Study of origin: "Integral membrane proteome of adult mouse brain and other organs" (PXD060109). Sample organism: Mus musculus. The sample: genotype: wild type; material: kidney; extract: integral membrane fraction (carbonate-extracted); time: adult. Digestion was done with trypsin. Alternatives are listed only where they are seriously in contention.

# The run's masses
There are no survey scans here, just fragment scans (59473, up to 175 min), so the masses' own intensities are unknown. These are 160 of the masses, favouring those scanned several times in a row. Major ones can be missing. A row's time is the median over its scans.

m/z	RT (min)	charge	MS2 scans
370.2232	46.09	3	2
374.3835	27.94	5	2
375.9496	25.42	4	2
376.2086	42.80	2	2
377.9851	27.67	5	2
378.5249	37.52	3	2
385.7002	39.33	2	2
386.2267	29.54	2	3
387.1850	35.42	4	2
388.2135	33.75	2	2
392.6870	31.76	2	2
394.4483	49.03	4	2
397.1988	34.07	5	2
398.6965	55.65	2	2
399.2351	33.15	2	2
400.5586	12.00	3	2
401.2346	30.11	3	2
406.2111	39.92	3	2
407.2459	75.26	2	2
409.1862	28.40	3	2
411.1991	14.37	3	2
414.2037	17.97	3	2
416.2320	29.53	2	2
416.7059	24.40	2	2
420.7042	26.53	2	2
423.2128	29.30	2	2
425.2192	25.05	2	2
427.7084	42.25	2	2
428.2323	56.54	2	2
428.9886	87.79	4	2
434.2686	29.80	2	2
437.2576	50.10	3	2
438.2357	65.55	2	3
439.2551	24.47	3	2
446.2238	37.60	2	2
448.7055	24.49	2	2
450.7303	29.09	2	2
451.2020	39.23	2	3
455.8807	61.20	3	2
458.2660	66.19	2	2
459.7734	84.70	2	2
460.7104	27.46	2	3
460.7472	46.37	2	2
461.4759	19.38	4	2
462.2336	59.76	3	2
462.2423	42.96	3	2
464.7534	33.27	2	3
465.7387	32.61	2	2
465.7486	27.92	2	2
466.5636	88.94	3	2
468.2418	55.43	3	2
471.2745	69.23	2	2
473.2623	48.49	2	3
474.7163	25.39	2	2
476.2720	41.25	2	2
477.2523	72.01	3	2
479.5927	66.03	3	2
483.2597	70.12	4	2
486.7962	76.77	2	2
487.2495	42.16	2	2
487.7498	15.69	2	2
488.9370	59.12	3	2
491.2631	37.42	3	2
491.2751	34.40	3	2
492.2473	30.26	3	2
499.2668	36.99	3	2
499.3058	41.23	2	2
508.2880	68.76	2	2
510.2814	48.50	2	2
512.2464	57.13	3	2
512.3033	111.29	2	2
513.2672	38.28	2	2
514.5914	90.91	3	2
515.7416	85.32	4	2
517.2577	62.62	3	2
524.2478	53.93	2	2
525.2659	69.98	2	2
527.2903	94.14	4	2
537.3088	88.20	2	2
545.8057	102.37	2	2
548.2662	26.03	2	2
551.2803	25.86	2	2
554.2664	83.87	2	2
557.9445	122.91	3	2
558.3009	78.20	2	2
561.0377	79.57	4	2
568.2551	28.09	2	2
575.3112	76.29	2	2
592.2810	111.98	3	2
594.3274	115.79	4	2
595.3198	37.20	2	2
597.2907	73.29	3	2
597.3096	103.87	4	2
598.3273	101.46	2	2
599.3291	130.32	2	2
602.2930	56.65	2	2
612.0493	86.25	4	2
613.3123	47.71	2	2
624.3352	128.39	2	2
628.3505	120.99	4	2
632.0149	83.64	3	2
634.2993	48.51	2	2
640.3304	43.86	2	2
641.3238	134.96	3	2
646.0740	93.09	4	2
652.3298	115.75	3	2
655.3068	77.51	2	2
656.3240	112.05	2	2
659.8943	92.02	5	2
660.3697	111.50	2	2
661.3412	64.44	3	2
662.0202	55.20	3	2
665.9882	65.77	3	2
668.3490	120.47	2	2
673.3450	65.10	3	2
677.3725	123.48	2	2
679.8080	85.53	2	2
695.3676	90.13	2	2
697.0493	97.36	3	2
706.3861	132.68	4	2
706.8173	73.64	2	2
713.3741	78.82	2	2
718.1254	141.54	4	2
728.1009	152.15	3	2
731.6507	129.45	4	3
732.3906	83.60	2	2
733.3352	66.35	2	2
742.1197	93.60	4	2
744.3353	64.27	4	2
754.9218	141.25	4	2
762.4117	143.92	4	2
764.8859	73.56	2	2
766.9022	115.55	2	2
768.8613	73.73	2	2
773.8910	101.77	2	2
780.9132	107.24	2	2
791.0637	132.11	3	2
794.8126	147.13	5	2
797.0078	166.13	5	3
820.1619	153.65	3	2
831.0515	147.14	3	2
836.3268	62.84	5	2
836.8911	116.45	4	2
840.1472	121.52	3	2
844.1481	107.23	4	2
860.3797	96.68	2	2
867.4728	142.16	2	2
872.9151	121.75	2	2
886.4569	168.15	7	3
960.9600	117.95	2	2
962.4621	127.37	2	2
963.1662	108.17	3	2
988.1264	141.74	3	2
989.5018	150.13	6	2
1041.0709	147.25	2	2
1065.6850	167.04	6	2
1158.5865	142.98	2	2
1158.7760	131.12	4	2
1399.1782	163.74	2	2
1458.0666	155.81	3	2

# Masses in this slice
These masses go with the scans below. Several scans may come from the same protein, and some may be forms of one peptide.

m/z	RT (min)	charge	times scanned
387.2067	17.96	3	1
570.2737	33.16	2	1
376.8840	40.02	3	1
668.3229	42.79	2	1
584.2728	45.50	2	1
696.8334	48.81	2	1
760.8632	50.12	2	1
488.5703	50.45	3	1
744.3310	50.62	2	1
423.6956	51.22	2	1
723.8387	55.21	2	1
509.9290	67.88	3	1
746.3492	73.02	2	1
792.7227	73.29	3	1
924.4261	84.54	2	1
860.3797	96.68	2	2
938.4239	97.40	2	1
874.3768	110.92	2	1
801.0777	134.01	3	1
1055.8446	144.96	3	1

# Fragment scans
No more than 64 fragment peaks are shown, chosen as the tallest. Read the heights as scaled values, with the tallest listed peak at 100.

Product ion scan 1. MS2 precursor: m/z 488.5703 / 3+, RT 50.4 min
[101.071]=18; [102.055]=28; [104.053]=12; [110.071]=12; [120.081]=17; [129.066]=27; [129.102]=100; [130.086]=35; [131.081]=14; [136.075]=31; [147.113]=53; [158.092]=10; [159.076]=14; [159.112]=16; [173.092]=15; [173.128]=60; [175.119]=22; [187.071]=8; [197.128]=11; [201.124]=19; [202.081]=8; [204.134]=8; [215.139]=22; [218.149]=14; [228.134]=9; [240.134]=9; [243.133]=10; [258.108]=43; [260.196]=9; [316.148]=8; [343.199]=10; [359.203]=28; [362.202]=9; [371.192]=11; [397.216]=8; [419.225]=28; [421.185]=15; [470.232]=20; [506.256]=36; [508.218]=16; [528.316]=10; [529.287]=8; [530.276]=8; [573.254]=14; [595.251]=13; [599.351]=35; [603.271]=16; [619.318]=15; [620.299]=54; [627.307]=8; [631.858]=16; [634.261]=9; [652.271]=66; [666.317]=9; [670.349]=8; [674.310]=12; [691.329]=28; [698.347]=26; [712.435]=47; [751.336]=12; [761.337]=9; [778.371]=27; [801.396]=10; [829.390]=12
Fragment ions:
* 147.113 = y1
* 218.149 = y2
* 362.202 = y4
* 419.225 = y5
* 506.256 = y6
* 620.299 = y7
* 691.329 = y8
* 778.371 = y9
* 129.066 = b2
* 258.108 = b3
* 371.192 = b4
* 573.254 = b6
* 129.102 = y1-H2O
* 130.086 = y1-NH3
* 201.124 = y2-NH3
* 173.092 = y4-NH3++
* 603.271 = y7-NH3
* 674.310 = y8-NH3
* 761.337 = y9-NH3
* 101.071 = a2
* 343.199 = a4
* 202.081 = internal SGG
* 316.148 = internal ISD
* 102.055 = immonium E
Peptide: AGEISDLSANSGGSAK
Conf.: confident

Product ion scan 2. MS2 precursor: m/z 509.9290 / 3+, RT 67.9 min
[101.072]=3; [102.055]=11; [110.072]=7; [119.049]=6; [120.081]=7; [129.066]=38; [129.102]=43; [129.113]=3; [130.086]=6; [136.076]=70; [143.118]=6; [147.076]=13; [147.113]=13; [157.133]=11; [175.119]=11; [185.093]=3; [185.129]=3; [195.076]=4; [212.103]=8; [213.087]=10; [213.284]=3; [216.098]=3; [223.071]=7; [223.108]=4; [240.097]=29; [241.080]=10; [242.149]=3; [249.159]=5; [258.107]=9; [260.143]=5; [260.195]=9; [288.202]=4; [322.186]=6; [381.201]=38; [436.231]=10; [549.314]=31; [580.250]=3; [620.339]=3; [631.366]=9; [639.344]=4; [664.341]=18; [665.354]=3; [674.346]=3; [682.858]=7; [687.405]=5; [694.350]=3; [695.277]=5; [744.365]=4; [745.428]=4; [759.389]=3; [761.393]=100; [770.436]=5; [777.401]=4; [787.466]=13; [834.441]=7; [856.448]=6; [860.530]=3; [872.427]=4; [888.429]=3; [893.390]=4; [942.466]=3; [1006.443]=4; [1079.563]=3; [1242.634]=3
Fragment ions:
* 147.113 = y1
* 260.195 = y2
* 860.530 = y7
* 639.344 = y11++
* 682.858 = y12++
* 129.102 = y1-H2O
* 130.086 = y1-NH3
* 674.346 = y12-NH3++
* 223.108 = a2
* 102.055 = immonium E
* 136.076 = immonium Y
Peptide: YSSNTDKEMLVLK
Conf.: fairly confident
Probably mixed in: EQPDLNFR (2+), giving y1 175.119, b2 258.107, y2 322.186, y3 436.231, y4 549.314, y5 664.341, y6 761.393

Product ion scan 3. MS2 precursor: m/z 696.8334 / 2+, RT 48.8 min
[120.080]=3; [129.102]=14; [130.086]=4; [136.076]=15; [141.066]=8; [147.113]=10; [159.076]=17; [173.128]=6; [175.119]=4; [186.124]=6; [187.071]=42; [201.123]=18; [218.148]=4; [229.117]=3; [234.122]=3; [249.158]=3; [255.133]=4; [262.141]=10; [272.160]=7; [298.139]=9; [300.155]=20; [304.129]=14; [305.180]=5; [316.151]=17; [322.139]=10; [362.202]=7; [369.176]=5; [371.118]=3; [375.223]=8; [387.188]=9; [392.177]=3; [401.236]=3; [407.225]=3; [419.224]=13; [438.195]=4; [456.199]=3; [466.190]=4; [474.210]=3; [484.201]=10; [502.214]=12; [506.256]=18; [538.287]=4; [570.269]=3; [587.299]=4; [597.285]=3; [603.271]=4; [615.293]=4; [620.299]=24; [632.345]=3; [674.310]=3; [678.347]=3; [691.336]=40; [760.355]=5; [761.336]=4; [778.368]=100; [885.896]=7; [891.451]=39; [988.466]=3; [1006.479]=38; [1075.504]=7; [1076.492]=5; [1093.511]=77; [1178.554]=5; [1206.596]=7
Compared with scan 1, this peptide measures about 71.04 Da lighter. Recurring here: scan 1's y1, y2, y4, y5, y6, y7, y8 and y9. Moved by the same mass: scan 1's b3 to 187.071 (b2 here), b4 to 300.155 (b3 here), b6 to 502.214 (b5 here).
Fragment ions:
* 147.113 = y1
* 218.148 = y2
* 305.180 = y3
* 362.202 = y4
* 419.224 = y5
* 506.256 = y6
* 620.299 = y7
* 691.336 = y8
* 778.368 = y9
* 891.451 = y10
* 1006.479 = y11
* 1093.511 = y12
* 1206.596 = y13
* 187.071 = b2
* 300.155 = b3
* 387.188 = b4
* 502.214 = b5
* 615.293 = b6
* 129.102 = y1-H2O
* 130.086 = y1-NH3
* 201.123 = y2-NH3
* 603.271 = y7-NH3
* 674.310 = y8-NH3
* 760.355 = y9-H2O
* 761.336 = y9-NH3
* 988.466 = y11-H2O
* 1075.504 = y12-H2O
* 1076.492 = y12-NH3
* 369.176 = b4-H2O
* 484.201 = b5-H2O
* 597.285 = b6-H2O
* 159.076 = a2
* 272.160 = a3
* 587.299 = a6
* 229.117 = internal DL
* 298.139 = internal ISD-H2O
* 316.151 = internal ISD
Peptide: GEISDLSANSGGSAK
Conf.: confident

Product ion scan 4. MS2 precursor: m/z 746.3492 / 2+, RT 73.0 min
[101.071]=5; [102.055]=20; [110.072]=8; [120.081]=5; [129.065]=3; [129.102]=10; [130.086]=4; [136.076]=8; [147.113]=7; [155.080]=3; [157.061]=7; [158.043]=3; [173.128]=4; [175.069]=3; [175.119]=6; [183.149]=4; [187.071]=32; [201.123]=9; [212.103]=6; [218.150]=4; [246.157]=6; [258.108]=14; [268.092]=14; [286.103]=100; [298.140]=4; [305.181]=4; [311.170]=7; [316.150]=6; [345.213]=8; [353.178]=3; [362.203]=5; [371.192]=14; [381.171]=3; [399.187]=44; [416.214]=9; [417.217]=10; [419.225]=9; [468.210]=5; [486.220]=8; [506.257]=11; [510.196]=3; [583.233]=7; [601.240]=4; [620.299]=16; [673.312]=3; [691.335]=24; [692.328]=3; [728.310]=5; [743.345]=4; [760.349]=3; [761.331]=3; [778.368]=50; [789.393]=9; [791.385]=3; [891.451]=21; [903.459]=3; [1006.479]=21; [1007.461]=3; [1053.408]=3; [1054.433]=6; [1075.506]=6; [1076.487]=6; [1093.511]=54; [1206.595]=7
Compared with scan 1, the neutral mass is about 27.99 Da heavier. Shared peaks include that scan's y1, y2, y4, y5, y6, y7, y8 and y9. Shifted by that mass: scan 1's b2 to 157.061, b3 to 286.103, b4 to 399.187, b6 to 601.240.
Fragment ions:
* 147.113 = y1
* 218.150 = y2
* 305.181 = y3
* 362.203 = y4
* 419.225 = y5
* 506.257 = y6
* 620.299 = y7
* 691.335 = y8
* 778.368 = y9
* 891.451 = y10
* 1006.479 = y11
* 1093.511 = y12
* 1206.595 = y13
* 157.061 = b2
* 286.103 = b3
* 399.187 = b4
* 486.220 = b5
* 601.240 = b6
* 129.102 = y1-H2O
* 130.086 = y1-NH3
* 201.123 = y2-NH3
* 1075.506 = y12-H2O
* 1076.487 = y12-NH3
* 268.092 = b3-H2O
* 468.210 = b5-H2O
* 583.233 = b6-H2O
* 129.065 = a2
* 258.108 = a3
* 371.192 = a4
* 187.071 = internal GE
* 298.140 = internal ISD-H2O
* 316.150 = internal ISD
* 102.055 = immonium E
Peptide: [Formyl]-AGEISDLSANSGGSAK
Conf.: fairly confident

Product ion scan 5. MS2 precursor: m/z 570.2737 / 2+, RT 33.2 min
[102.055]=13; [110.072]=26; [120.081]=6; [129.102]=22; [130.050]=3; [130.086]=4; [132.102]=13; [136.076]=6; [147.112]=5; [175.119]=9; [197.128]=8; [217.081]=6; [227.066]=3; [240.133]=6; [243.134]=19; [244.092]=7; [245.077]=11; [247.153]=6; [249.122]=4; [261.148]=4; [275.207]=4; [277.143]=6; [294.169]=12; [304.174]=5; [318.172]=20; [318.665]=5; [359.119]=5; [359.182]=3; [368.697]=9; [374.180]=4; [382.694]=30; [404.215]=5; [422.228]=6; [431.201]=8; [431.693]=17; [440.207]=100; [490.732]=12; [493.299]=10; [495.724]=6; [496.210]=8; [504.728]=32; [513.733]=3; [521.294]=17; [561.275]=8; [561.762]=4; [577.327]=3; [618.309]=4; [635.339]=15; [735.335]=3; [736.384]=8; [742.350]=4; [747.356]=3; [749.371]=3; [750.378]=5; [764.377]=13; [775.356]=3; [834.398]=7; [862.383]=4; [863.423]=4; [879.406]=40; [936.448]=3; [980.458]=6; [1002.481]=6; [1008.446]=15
Fragment ions:
* 132.102 = y1
* 261.148 = y2
* 1002.481 = y8
* 294.169 = b2
* 422.228 = b3
* 521.294 = b4
* 635.339 = b5
* 318.172 = b5++
* 764.377 = b6
* 382.694 = b6++
* 879.406 = b7
* 440.207 = b7++
* 1008.446 = b8
* 504.728 = b8++
* 243.134 = y2-H2O
* 277.143 = b2-NH3
* 404.215 = b3-H2O
* 618.309 = b5-NH3
* 747.356 = b6-NH3
* 374.180 = b6-NH3++
* 862.383 = b7-NH3
* 431.201 = b7-H2O++
* 431.693 = b7-NH3++
* 495.724 = b8-H2O++
* 496.210 = b8-NH3++
* 493.299 = a4
* 736.384 = a6
* 980.458 = a8
* 561.275 = p-H2O++
* 561.762 = p-NH3++
* 217.081 = internal ED-CO
* 227.066 = internal ED-H2O
* 244.092 = internal NE
* 245.077 = internal ED
* 359.119 = internal NED
* 102.055 = immonium E
* 110.072 = immonium H
Peptide: HRQVNEDEL
Conf.: confident

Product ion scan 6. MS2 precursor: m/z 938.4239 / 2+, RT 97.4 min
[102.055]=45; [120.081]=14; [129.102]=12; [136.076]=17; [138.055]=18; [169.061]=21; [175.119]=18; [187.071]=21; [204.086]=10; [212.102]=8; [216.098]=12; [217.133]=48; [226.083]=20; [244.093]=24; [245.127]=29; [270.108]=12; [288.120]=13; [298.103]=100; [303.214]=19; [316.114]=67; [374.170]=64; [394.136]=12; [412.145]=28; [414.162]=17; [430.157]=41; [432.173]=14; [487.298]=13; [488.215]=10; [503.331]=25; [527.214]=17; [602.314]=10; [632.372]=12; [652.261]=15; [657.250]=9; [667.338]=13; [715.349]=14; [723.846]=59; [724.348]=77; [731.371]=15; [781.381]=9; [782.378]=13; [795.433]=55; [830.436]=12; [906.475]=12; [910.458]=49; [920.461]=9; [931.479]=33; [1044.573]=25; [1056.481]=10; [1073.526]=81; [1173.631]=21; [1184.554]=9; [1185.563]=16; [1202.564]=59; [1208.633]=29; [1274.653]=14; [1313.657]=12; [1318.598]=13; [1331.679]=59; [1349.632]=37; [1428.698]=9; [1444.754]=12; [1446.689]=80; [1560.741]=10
Fragment ions:
* 303.214 = y2
* 503.331 = y4
* 632.372 = y5
* 795.433 = y6
* 910.458 = y7
* 1073.526 = y8
* 1202.564 = y9
* 1349.632 = y10
* 1446.689 = y11
* 723.846 = y11++
* 1560.741 = y12
* 187.071 = b2
* 316.114 = b3
* 430.157 = b4
* 527.214 = b5
* 129.102 = y1-H2O
* 1184.554 = y9-H2O
* 169.061 = b2-H2O
* 298.103 = b3-H2O
* 412.145 = b4-H2O
* 657.250 = b6-NH3
* 288.120 = a3
* 212.102 = internal NP
* 216.098 = internal EN-CO
* 217.133 = internal PF-CO
* 226.083 = internal EN-H2O
* 244.093 = internal EN
* 245.127 = internal PF
* 374.170 = internal PFE
* 488.215 = internal ENPF
* 652.261 = internal PFEYD
* 102.055 = immonium E
* 120.081 = immonium F
* 136.076 = immonium Y
* 724.348 = y11++ iso1
Peptide: [Formyl]-GTENPFEYDYETVRK
Conf.: fairly confident

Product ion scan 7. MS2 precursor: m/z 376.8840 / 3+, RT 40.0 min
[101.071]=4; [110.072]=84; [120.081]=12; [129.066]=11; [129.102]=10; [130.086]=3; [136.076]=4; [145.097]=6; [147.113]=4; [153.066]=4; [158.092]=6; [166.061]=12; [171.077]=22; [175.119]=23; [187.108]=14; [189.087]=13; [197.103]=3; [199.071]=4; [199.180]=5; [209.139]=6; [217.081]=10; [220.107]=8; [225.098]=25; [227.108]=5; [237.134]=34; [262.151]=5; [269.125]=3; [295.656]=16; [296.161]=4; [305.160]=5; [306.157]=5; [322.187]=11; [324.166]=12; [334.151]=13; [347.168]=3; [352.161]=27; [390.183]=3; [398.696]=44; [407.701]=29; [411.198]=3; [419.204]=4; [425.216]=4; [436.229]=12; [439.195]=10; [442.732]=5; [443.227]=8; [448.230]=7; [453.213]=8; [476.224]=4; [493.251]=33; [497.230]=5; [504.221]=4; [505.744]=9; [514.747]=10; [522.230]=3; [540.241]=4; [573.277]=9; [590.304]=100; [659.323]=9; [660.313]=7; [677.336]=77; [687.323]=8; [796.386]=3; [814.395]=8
Fragment ions: -
Peptide: no reliable match
A peptide near this m/z would explain some peaks: TDVHSPGNFR (3+), giving y1 175.119, b2 217.081, y2 322.187, y3 436.229, b4 453.213, y4 493.251, b5 540.241, y5 590.304, y6 677.336, y7 814.395

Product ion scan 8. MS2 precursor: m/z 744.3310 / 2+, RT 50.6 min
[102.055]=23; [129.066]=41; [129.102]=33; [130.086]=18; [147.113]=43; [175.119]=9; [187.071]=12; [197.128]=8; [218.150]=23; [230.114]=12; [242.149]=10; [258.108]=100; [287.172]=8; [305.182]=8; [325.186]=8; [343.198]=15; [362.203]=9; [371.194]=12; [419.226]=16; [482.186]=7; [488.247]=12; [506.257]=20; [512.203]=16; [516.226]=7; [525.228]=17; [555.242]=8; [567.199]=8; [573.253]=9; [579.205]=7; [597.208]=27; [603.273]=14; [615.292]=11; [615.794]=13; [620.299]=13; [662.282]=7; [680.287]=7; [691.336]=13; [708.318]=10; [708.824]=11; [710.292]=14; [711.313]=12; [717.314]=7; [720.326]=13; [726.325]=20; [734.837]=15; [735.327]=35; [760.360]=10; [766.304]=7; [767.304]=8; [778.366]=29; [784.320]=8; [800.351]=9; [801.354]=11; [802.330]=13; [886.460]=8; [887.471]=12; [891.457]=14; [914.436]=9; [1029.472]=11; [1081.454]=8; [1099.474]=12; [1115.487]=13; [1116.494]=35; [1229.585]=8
Relative to scan 1, this peptide measures about 23.96 Da heavier. Recurring here: that scan's y1, y2, y4, y5, y6, y7, y8 and y9. Shifted by that mass: that scan's b6 to 597.208.
Fragment ions:
* 147.113 = y1
* 218.150 = y2
* 305.182 = y3
* 362.203 = y4
* 419.226 = y5
* 506.257 = y6
* 620.299 = y7
* 691.336 = y8
* 778.366 = y9
* 891.457 = y10
* 129.066 = b2
* 258.108 = b3
* 371.194 = b4
* 597.208 = b6
* 710.292 = b7
* 129.102 = y1-H2O
* 130.086 = y1-NH3
* 287.172 = y3-H2O
* 488.247 = y6-H2O
* 603.273 = y7-NH3
* 760.360 = y9-H2O
* 230.114 = a3
* 343.198 = a4
* 735.327 = p-H2O++
* 187.071 = internal GE
* 102.055 = immonium E
Peptide: AGEISDLSANSGGSAK + an aluminium ion in place of three protons (+23.958 Da) (site open)
Conf.: fairly confident

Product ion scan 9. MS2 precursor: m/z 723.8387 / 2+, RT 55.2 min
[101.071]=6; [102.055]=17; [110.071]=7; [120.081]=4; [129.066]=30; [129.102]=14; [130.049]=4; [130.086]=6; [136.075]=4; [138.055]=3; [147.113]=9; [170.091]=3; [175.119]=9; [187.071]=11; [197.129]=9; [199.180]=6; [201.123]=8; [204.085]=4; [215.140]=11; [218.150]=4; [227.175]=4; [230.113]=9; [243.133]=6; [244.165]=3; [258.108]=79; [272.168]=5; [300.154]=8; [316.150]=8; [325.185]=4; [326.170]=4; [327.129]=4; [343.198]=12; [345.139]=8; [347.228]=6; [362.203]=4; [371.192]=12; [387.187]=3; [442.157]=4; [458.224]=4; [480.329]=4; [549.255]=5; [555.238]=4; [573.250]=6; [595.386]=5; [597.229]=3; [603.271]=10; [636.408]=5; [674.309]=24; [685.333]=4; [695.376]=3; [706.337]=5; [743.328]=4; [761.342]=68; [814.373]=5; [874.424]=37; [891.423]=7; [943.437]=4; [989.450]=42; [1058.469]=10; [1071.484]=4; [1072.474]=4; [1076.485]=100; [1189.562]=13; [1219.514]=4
Against scan 1, this peptide measures about 17.03 Da lighter. Recurring here: scan 1's b2, b3, b4, b6, y1, y2 and y4. Moved by the same mass: scan 1's y7 to 603.271, y8 to 674.309, y9 to 761.342.
Fragment ions:
* 147.113 = y1
* 218.150 = y2
* 362.203 = y4
* 603.271 = y7
* 674.309 = y8
* 761.342 = y9
* 874.424 = y10
* 989.450 = y11
* 1076.485 = y12
* 1189.562 = y13
* 129.066 = b2
* 258.108 = b3
* 371.192 = b4
* 458.224 = b5
* 573.250 = b6
* 129.102 = y1-H2O
* 130.086 = y1-NH3
* 201.123 = y2-NH3
* 743.328 = y9-H2O
* 1058.469 = y12-H2O
* 555.238 = b6-H2O
* 101.071 = a2
* 230.113 = a3
* 343.198 = a4
* 187.071 = internal GE
* 215.140 = internal EI-CO
* 243.133 = internal EI
* 300.154 = internal GEI
* 316.150 = internal ISD
* 387.187 = internal GEIS
* 102.055 = immonium E
Peptide: AGEISDLSAN[Ammonia-loss]SGGSAK
Conf.: leaning

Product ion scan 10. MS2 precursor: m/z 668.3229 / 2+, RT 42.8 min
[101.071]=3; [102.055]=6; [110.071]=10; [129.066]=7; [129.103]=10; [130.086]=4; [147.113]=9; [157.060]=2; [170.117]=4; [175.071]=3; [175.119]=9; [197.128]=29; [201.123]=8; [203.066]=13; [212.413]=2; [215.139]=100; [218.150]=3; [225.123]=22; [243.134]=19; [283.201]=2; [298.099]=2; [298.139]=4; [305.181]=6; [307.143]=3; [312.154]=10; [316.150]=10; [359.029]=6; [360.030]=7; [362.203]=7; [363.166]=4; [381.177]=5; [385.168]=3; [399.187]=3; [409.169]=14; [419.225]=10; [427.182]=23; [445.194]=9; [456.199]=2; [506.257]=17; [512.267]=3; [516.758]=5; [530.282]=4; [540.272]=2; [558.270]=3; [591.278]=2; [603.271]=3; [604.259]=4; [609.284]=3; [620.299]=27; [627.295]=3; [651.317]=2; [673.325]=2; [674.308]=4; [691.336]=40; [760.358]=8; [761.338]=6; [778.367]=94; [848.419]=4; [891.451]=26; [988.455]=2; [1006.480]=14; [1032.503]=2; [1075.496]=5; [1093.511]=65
Relative to scan 3, this peptide measures about 57.02 Da lighter. The peaks in common include that scan's y5, y6, y7, y8, y9, y10, y11 and y12. Moved by the same mass: scan 3's b3 to 243.134 (b2 here), b5 to 445.194 (b4 here).
Fragment ions:
* 147.113 = y1
* 218.150 = y2
* 305.181 = y3
* 362.203 = y4
* 419.225 = y5
* 506.257 = y6
* 620.299 = y7
* 691.336 = y8
* 778.367 = y9
* 891.451 = y10
* 1006.480 = y11
* 1093.511 = y12
* 243.134 = b2
* 445.194 = b4
* 129.103 = y1-H2O
* 130.086 = y1-NH3
* 201.123 = y2-NH3
* 603.271 = y7-NH3
* 673.325 = y8-H2O
* 674.308 = y8-NH3
* 760.358 = y9-H2O
* 761.338 = y9-NH3
* 381.177 = y9-NH3++
* 1075.496 = y12-H2O
* 225.123 = b2-H2O
* 312.154 = b3-H2O
* 427.182 = b4-H2O
* 627.295 = b6-H2O
* 102.055 = a1
* 215.139 = a2
* 175.071 = internal SD-CO
* 203.066 = internal SD
* 298.139 = internal ISD-H2O
* 316.150 = internal ISD
Peptide: EISDLSANSGGSAK
Conf.: confident

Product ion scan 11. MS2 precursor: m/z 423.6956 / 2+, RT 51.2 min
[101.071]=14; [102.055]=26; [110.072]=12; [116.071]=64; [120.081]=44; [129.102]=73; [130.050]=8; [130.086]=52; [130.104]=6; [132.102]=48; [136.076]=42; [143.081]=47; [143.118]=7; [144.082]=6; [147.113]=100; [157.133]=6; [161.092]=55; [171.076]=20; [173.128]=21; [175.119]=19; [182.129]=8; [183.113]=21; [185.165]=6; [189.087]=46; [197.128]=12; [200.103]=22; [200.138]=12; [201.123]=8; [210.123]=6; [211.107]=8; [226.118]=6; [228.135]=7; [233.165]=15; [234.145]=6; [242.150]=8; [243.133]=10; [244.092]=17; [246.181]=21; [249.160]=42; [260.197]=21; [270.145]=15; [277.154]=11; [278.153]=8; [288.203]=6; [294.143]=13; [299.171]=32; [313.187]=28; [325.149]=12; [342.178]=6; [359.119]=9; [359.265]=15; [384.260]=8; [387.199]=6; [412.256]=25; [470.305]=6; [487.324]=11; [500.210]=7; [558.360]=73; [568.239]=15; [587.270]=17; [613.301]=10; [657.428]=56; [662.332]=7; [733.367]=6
Fragment ions: -
Peptide: not identified

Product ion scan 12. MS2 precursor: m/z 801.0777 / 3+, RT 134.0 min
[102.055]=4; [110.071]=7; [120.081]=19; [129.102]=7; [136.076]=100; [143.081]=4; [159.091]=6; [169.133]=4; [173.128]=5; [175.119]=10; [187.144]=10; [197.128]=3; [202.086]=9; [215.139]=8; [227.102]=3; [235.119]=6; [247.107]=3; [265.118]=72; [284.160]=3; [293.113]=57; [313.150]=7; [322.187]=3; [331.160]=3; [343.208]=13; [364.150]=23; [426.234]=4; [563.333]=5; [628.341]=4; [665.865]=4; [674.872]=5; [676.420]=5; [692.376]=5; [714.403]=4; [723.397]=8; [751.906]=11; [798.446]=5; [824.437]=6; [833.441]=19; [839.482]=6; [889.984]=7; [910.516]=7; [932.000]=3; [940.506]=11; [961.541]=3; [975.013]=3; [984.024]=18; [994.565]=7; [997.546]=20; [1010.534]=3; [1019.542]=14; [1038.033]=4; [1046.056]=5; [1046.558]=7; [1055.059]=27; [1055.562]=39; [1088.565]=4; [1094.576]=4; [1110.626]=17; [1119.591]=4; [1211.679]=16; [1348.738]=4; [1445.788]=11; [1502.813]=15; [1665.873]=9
Fragment ions:
* 175.119 = y1
* 322.187 = y2
* 563.333 = y4
* 676.420 = y5
* 839.482 = y6
* 910.516 = y7
* 997.546 = y8
* 1110.626 = y9
* 1211.679 = y10
* 1348.738 = y11
* 674.872 = y11++
* 1445.788 = y12
* 723.397 = y12++
* 1502.813 = y13
* 751.906 = y13++
* 1665.873 = y14
* 833.441 = y14++
* 889.984 = y15++
* 940.506 = y16++
* 984.024 = y17++
* 1019.542 = y18++
* 1055.059 = y19++
* 1119.591 = y20++
* 293.113 = b2
* 364.150 = b3
* 665.865 = y11-H2O++
* 824.437 = y14-H2O++
* 932.000 = y16-NH3++
* 975.013 = y17-H2O++
* 1010.534 = y18-H2O++
* 1046.056 = y19-H2O++
* 265.118 = a2
* 143.081 = internal AA
* 187.144 = internal TI-CO
* 197.128 = internal TI-H2O
* 215.139 = internal TI
* 235.119 = internal PH
* 331.160 = internal AAST
* 102.055 = immonium E
* 110.071 = immonium H
* 120.081 = immonium F
* 136.076 = immonium Y
* 1046.558 = y19-H2O++ iso1
* 1055.562 = y19++ iso1
Peptide: YEAASTIYGPHTLSAYIQLFR
Conf.: confident

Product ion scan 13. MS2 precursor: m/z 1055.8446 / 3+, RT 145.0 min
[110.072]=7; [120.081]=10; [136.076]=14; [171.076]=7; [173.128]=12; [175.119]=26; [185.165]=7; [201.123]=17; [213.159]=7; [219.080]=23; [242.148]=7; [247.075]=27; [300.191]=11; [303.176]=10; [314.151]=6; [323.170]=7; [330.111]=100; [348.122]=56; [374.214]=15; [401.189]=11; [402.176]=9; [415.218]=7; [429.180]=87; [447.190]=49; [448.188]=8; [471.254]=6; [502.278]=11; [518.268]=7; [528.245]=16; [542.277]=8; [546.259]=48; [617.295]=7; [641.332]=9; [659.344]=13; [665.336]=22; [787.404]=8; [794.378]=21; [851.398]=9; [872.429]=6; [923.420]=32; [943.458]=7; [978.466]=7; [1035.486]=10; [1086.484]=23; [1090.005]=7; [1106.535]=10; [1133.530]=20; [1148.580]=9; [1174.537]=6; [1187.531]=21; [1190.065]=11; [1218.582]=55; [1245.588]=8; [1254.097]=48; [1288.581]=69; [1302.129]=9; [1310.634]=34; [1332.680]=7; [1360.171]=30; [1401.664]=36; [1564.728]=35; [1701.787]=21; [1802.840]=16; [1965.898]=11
Fragment ions:
* 175.119 = y1
* 303.176 = y2
* 374.214 = y3
* 502.278 = y4
* 665.336 = y5
* 794.378 = y6
* 923.420 = y7
* 1086.484 = y8
* 1187.531 = y9
* 1288.581 = y10
* 1401.664 = y11
* 1564.728 = y12
* 1701.787 = y13
* 851.398 = y13++
* 1802.840 = y14
* 1965.898 = y15
* 1090.005 = y17++
* 1133.530 = y18++
* 1190.065 = y19++
* 1218.582 = y20++
* 1254.097 = y21++
* 1310.634 = y22++
* 1360.171 = y23++
* 247.075 = b2
* 348.122 = b3
* 447.190 = b4
* 546.259 = b5
* 659.344 = b6
* 787.404 = b8
* 1245.588 = y21-NH3++
* 1302.129 = y22-NH3++
* 330.111 = b3-H2O
* 429.180 = b4-H2O
* 528.245 = b5-H2O
* 641.332 = b6-H2O
* 219.080 = a2
* 173.128 = internal TV-CO
* 185.165 = internal VI-CO
* 201.123 = internal TV
* 213.159 = internal VI
* 242.148 = internal IAG
* 300.191 = internal TVV
* 402.176 = internal YTH
* 110.072 = immonium H
* 136.076 = immonium Y
Peptide: DMTVVIAGLSNVYTHYITTYEEYQAQR
Conf.: confident

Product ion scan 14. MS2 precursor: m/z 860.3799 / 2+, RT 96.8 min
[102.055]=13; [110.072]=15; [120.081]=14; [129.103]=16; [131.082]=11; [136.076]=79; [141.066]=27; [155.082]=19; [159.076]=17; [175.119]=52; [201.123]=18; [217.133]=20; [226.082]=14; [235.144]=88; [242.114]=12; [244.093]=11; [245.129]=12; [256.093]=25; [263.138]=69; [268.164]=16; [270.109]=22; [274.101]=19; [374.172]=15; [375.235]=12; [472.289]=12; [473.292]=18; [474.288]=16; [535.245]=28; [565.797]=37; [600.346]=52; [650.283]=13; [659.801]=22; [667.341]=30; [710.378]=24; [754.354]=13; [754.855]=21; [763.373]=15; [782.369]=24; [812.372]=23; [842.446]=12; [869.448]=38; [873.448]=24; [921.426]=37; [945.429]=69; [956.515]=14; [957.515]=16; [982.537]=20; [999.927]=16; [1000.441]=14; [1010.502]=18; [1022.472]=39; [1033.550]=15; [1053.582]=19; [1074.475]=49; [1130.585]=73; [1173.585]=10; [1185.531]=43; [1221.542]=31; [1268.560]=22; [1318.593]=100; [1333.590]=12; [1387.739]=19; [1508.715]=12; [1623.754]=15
Fragment ions:
* 175.119 = y1
* 375.235 = y3
* 667.341 = y5
* 782.369 = y6
* 945.429 = y7
* 1074.475 = y8
* 1221.542 = y9
* 1318.593 = y10
* 659.801 = y10++
* 159.076 = b2
* 141.066 = b2-H2O
* 270.109 = b3-H2O
* 131.082 = a2
* 374.172 = internal PFE
* 102.055 = immonium E
* 120.081 = immonium F
* 136.076 = immonium Y
Peptide: GTENPFEYDYETVR
Conf.: confident

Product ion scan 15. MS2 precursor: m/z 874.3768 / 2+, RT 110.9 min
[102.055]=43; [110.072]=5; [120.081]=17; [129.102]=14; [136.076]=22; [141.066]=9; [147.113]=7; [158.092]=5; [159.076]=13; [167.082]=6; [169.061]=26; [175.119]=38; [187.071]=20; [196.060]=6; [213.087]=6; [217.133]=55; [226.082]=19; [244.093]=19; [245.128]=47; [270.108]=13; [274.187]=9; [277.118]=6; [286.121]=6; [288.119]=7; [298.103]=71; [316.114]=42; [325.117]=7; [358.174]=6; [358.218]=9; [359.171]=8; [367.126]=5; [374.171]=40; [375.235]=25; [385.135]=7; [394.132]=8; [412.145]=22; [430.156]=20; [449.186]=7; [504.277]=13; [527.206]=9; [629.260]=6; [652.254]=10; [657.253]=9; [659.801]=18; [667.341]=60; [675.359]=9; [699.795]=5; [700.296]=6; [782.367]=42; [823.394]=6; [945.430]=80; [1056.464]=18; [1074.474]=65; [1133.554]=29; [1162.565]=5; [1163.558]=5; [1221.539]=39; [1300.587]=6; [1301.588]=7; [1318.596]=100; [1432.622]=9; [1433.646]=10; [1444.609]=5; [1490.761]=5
Compared with scan 14, the neutral mass is about 27.99 Da heavier. Shared peaks include that scan's y3, y5, y6, y7, y8, y9, y10 and y10++. Shifted by that mass: that scan's b2 to 187.071.
Fragment ions:
* 175.119 = y1
* 274.187 = y2
* 375.235 = y3
* 504.277 = y4
* 667.341 = y5
* 782.367 = y6
* 945.430 = y7
* 1074.474 = y8
* 1221.539 = y9
* 1318.596 = y10
* 659.801 = y10++
* 187.071 = b2
* 316.114 = b3
* 430.156 = b4
* 527.206 = b5
* 158.092 = y1-NH3
* 1056.464 = y8-H2O
* 1300.587 = y10-H2O
* 169.061 = b2-H2O
* 298.103 = b3-H2O
* 412.145 = b4-H2O
* 657.253 = b6-NH3
* 159.076 = a2
* 288.119 = a3
* 217.133 = internal PF-CO
* 226.082 = internal EN-H2O
* 244.093 = internal EN
* 245.128 = internal PF
* 277.118 = internal FE
* 359.171 = internal NPF
* 374.171 = internal PFE
* 102.055 = immonium E
* 120.081 = immonium F
* 136.076 = immonium Y
* 1301.588 = y10-H2O iso1
Peptide: [Formyl]-GTENPFEYDYETVR
Conf.: fairly confident

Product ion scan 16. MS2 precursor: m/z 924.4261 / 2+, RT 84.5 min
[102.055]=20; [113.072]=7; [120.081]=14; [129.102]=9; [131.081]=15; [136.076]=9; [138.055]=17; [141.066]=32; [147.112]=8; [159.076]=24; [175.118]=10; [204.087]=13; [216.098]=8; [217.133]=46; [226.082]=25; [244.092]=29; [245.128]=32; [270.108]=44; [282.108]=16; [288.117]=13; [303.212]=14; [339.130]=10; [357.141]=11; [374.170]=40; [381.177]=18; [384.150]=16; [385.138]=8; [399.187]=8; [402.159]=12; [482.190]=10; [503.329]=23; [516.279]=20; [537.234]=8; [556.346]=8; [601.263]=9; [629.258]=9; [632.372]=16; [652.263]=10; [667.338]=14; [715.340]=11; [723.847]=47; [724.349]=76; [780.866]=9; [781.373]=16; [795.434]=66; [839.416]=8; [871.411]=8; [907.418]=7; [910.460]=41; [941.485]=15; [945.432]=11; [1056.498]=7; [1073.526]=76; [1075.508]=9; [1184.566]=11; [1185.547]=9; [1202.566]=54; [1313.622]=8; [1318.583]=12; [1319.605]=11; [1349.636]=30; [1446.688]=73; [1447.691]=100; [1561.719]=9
Against scan 6, the neutral mass is about 28.00 Da lighter. Recurring here: that scan's y5, y6, y7, y8, y9, y10, y11 and y11++. Moved by the same mass: scan 6's b2 to 159.076, b3 to 288.117, b4 to 402.159.
Fragment ions:
* 147.112 = y1
* 303.212 = y2
* 503.329 = y4
* 632.372 = y5
* 795.434 = y6
* 910.460 = y7
* 1073.526 = y8
* 1202.566 = y9
* 1349.636 = y10
* 1446.688 = y11
* 723.847 = y11++
* 780.866 = y12++
* 159.076 = b2
* 288.117 = b3
* 402.159 = b4
* 129.102 = y1-H2O
* 1056.498 = y8-NH3
* 1184.566 = y9-H2O
* 1185.547 = y9-NH3
* 715.340 = y11-NH3++
* 141.066 = b2-H2O
* 270.108 = b3-H2O
* 384.150 = b4-H2O
* 385.138 = b4-NH3
* 482.190 = b5-NH3
* 629.258 = b6-NH3
* 131.081 = a2
* 216.098 = internal EN-CO
* 217.133 = internal PF-CO
* 226.082 = internal EN-H2O
* 244.092 = internal EN
* 245.128 = internal PF
* 374.170 = internal PFE
* 537.234 = internal PFEY
* 652.263 = internal PFEYD
* 102.055 = immonium E
* 120.081 = immonium F
* 136.076 = immonium Y
* 724.349 = y11++ iso1
* 781.373 = y12++ iso1
* 1447.691 = y11 iso1
Peptide: GTENPFEYDYETVRK
Conf.: confident

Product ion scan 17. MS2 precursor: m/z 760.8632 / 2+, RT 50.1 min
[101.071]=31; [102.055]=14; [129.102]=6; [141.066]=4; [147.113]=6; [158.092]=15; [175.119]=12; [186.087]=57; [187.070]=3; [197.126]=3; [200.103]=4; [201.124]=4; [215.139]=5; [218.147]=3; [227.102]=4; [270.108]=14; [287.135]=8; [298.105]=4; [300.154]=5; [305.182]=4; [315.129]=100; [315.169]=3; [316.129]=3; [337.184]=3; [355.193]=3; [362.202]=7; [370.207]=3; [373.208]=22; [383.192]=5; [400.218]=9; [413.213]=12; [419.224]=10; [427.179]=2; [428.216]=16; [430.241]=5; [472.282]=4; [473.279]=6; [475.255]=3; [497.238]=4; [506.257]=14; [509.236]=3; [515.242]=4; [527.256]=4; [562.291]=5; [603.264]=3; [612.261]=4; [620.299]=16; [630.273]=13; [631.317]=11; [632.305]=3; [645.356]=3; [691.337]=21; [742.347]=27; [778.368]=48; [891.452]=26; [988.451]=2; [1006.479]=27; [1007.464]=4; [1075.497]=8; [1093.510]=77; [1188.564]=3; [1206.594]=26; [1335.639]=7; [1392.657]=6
Relative to scan 1, the neutral mass is about 57.02 Da heavier. The peaks in common include that scan's y1, y2, y4, y5, y6, y7, y8 and y9. Shifted by that mass: that scan's b2 to 186.087, b3 to 315.129, b4 to 428.216, b6 to 630.273.
Fragment ions:
* 147.113 = y1
* 218.147 = y2
* 305.182 = y3
* 362.202 = y4
* 419.224 = y5
* 506.257 = y6
* 620.299 = y7
* 691.337 = y8
* 778.368 = y9
* 891.452 = y10
* 1006.479 = y11
* 1093.510 = y12
* 1206.594 = y13
* 1335.639 = y14
* 1392.657 = y15
* 186.087 = b2
* 315.129 = b3
* 428.216 = b4
* 515.242 = b5
* 630.273 = b6
* 129.102 = y1-H2O
* 201.124 = y2-NH3
* 1075.497 = y12-H2O
* 497.238 = b5-H2O
* 612.261 = b6-H2O
* 101.071 = a1
* 158.092 = a2
* 287.135 = a3
* 400.218 = a4
* 187.070 = internal GE
* 300.154 = internal GEI
* 102.055 = immonium E
Peptide: [Carbamidomethyl]-AGEISDLSANSGGSAK
Conf.: fairly confident

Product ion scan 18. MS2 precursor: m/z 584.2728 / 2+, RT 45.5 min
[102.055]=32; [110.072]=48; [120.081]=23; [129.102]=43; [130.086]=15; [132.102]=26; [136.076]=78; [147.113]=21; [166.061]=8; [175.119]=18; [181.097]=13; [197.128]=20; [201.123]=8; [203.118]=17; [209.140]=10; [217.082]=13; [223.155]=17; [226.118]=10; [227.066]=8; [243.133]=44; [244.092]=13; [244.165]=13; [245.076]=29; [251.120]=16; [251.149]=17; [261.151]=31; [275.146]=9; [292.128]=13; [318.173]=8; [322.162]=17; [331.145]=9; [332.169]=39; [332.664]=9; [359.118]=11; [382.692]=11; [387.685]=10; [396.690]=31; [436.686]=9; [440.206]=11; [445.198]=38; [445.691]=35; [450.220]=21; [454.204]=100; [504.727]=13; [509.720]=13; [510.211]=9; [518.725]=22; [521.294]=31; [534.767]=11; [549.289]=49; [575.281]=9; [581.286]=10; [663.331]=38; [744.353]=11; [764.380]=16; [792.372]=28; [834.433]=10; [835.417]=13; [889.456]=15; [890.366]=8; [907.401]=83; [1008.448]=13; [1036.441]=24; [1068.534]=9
Against scan 5, this peptide measures about 28.00 Da heavier. Shared peaks include scan 5's y1. Shifted by that mass, divided by the ion's charge: scan 5's b2 to 322.162, b3 to 450.220, b4 to 549.289, b5 to 663.331, b5++ to 332.169.
Fragment ions:
* 132.102 = y1
* 166.061 = b1
* 322.162 = b2
* 450.220 = b3
* 549.289 = b4
* 275.146 = b4++
* 663.331 = b5
* 332.169 = b5++
* 792.372 = b6
* 396.690 = b6++
* 907.401 = b7
* 454.204 = b7++
* 1036.441 = b8
* 518.725 = b8++
* 243.133 = y2-H2O
* 387.685 = b6-H2O++
* 890.366 = b7-NH3
* 445.198 = b7-H2O++
* 445.691 = b7-NH3++
* 509.720 = b8-H2O++
* 510.211 = b8-NH3++
* 521.294 = a4
* 764.380 = a6
* 1008.448 = a8
* 217.082 = internal ED-CO
* 227.066 = internal ED-H2O
* 244.092 = internal NE
* 245.076 = internal ED
* 359.118 = internal NED
* 102.055 = immonium E
* 110.072 = immonium H
Peptide: [Formyl]-HRQVNEDEL
Conf.: fairly confident

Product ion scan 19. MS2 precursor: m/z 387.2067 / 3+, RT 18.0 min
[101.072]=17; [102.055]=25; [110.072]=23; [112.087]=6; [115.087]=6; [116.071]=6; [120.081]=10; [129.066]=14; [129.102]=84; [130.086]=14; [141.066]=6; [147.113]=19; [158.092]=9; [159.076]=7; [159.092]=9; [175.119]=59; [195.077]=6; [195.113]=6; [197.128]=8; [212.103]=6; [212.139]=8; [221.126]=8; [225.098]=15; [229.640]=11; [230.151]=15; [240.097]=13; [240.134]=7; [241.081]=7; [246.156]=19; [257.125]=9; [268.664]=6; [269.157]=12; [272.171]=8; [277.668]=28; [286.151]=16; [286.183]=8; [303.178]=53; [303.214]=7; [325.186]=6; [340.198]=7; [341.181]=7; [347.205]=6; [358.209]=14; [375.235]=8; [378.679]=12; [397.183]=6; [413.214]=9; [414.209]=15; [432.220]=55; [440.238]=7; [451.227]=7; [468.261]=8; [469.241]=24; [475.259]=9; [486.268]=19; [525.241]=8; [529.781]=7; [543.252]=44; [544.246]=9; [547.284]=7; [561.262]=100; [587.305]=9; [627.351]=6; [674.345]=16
Fragment ions:
* 175.119 = y1
* 303.178 = y2
* 432.220 = y3
* 561.262 = y4
* 674.345 = y5
* 529.781 = y8++
* 230.151 = b2
* 358.209 = b3
* 486.268 = b4
* 158.092 = y1-NH3
* 286.151 = y2-NH3
* 414.209 = y3-H2O
* 543.252 = y4-H2O
* 212.139 = b2-H2O
* 340.198 = b3-H2O
* 341.181 = b3-NH3
* 468.261 = b4-H2O
* 469.241 = b4-NH3
* 257.125 = internal QQ
* 101.072 = immonium Q
* 102.055 = immonium E
* 112.087 = immonium R-NH3
Peptide: TKQQIEEQR
Conf.: confident

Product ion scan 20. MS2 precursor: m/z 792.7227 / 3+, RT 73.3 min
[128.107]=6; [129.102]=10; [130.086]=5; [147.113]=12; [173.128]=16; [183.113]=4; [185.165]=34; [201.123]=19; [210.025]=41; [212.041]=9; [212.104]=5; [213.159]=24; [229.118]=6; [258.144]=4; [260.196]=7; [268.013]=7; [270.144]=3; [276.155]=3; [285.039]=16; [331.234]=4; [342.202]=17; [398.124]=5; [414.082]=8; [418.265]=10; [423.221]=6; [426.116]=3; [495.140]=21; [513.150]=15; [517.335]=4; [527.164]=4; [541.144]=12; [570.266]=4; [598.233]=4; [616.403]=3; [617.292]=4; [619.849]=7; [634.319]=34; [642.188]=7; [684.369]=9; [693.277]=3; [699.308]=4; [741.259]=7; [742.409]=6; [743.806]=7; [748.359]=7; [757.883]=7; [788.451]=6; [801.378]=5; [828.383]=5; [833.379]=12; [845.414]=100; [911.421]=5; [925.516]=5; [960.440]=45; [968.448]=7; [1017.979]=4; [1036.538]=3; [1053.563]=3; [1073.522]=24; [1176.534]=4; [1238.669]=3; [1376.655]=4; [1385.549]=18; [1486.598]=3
Fragment ions: -
Peptide: no reliable match

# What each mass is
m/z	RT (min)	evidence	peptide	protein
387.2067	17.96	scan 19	TKQQIEEQR	Flot1
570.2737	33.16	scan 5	HRQVNEDEL	Fxyd2
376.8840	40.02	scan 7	unknown	-
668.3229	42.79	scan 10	EISDLSANSGGSAK	Fxyd2
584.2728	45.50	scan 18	[Formyl]-HRQVNEDEL	Fxyd2
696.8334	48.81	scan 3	GEISDLSANSGGSAK	Fxyd2
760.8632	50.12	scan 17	[Carbamidomethyl]-AGEISDLSANSGGSAK	Fxyd2
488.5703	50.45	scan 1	AGEISDLSANSGGSAK	Fxyd2
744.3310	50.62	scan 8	AGEISDLSANSGGSAK and an aluminium ion in place of three protons (+23.958 Da), position not fixed by the fragments	Fxyd2
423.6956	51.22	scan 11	unknown	-
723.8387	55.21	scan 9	AGEISDLSAN[Ammonia-loss]SGGSAK (uncertain)	Fxyd2, if the peptide is right
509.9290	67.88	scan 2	YSSNTDKEMLVLK	Asah2
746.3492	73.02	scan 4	[Formyl]-AGEISDLSANSGGSAK	Fxyd2
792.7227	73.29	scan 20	unknown	-
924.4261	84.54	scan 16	GTENPFEYDYETVRK	Fxyd2
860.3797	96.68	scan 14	GTENPFEYDYETVR	Fxyd2
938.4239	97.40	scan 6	[Formyl]-GTENPFEYDYETVRK	Fxyd2
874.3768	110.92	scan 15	[Formyl]-GTENPFEYDYETVR	Fxyd2
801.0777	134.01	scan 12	YEAASTIYGPHTLSAYIQLFR	Asah2
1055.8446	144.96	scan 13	DMTVVIAGLSNVYTHYITTYEEYQAQR	Asah2

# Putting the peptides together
- Scans 1, 3, 4, 5, 6, 8, 10, 14, 15, 16, 17 and 18: 6 peptides of Sodium/potassium-transporting ATPase subunit gamma (Fxyd2, Q04646). These scans cover residues 2-32 and 62-70 of its 70 residues. Scan 9 may belong here too.
- Scans 2, 12 and 13: 3 peptides of Neutral ceramidase (Asah2, Q9JHE3). These scans cover residues 249-261 and 540-587 of its 756 residues.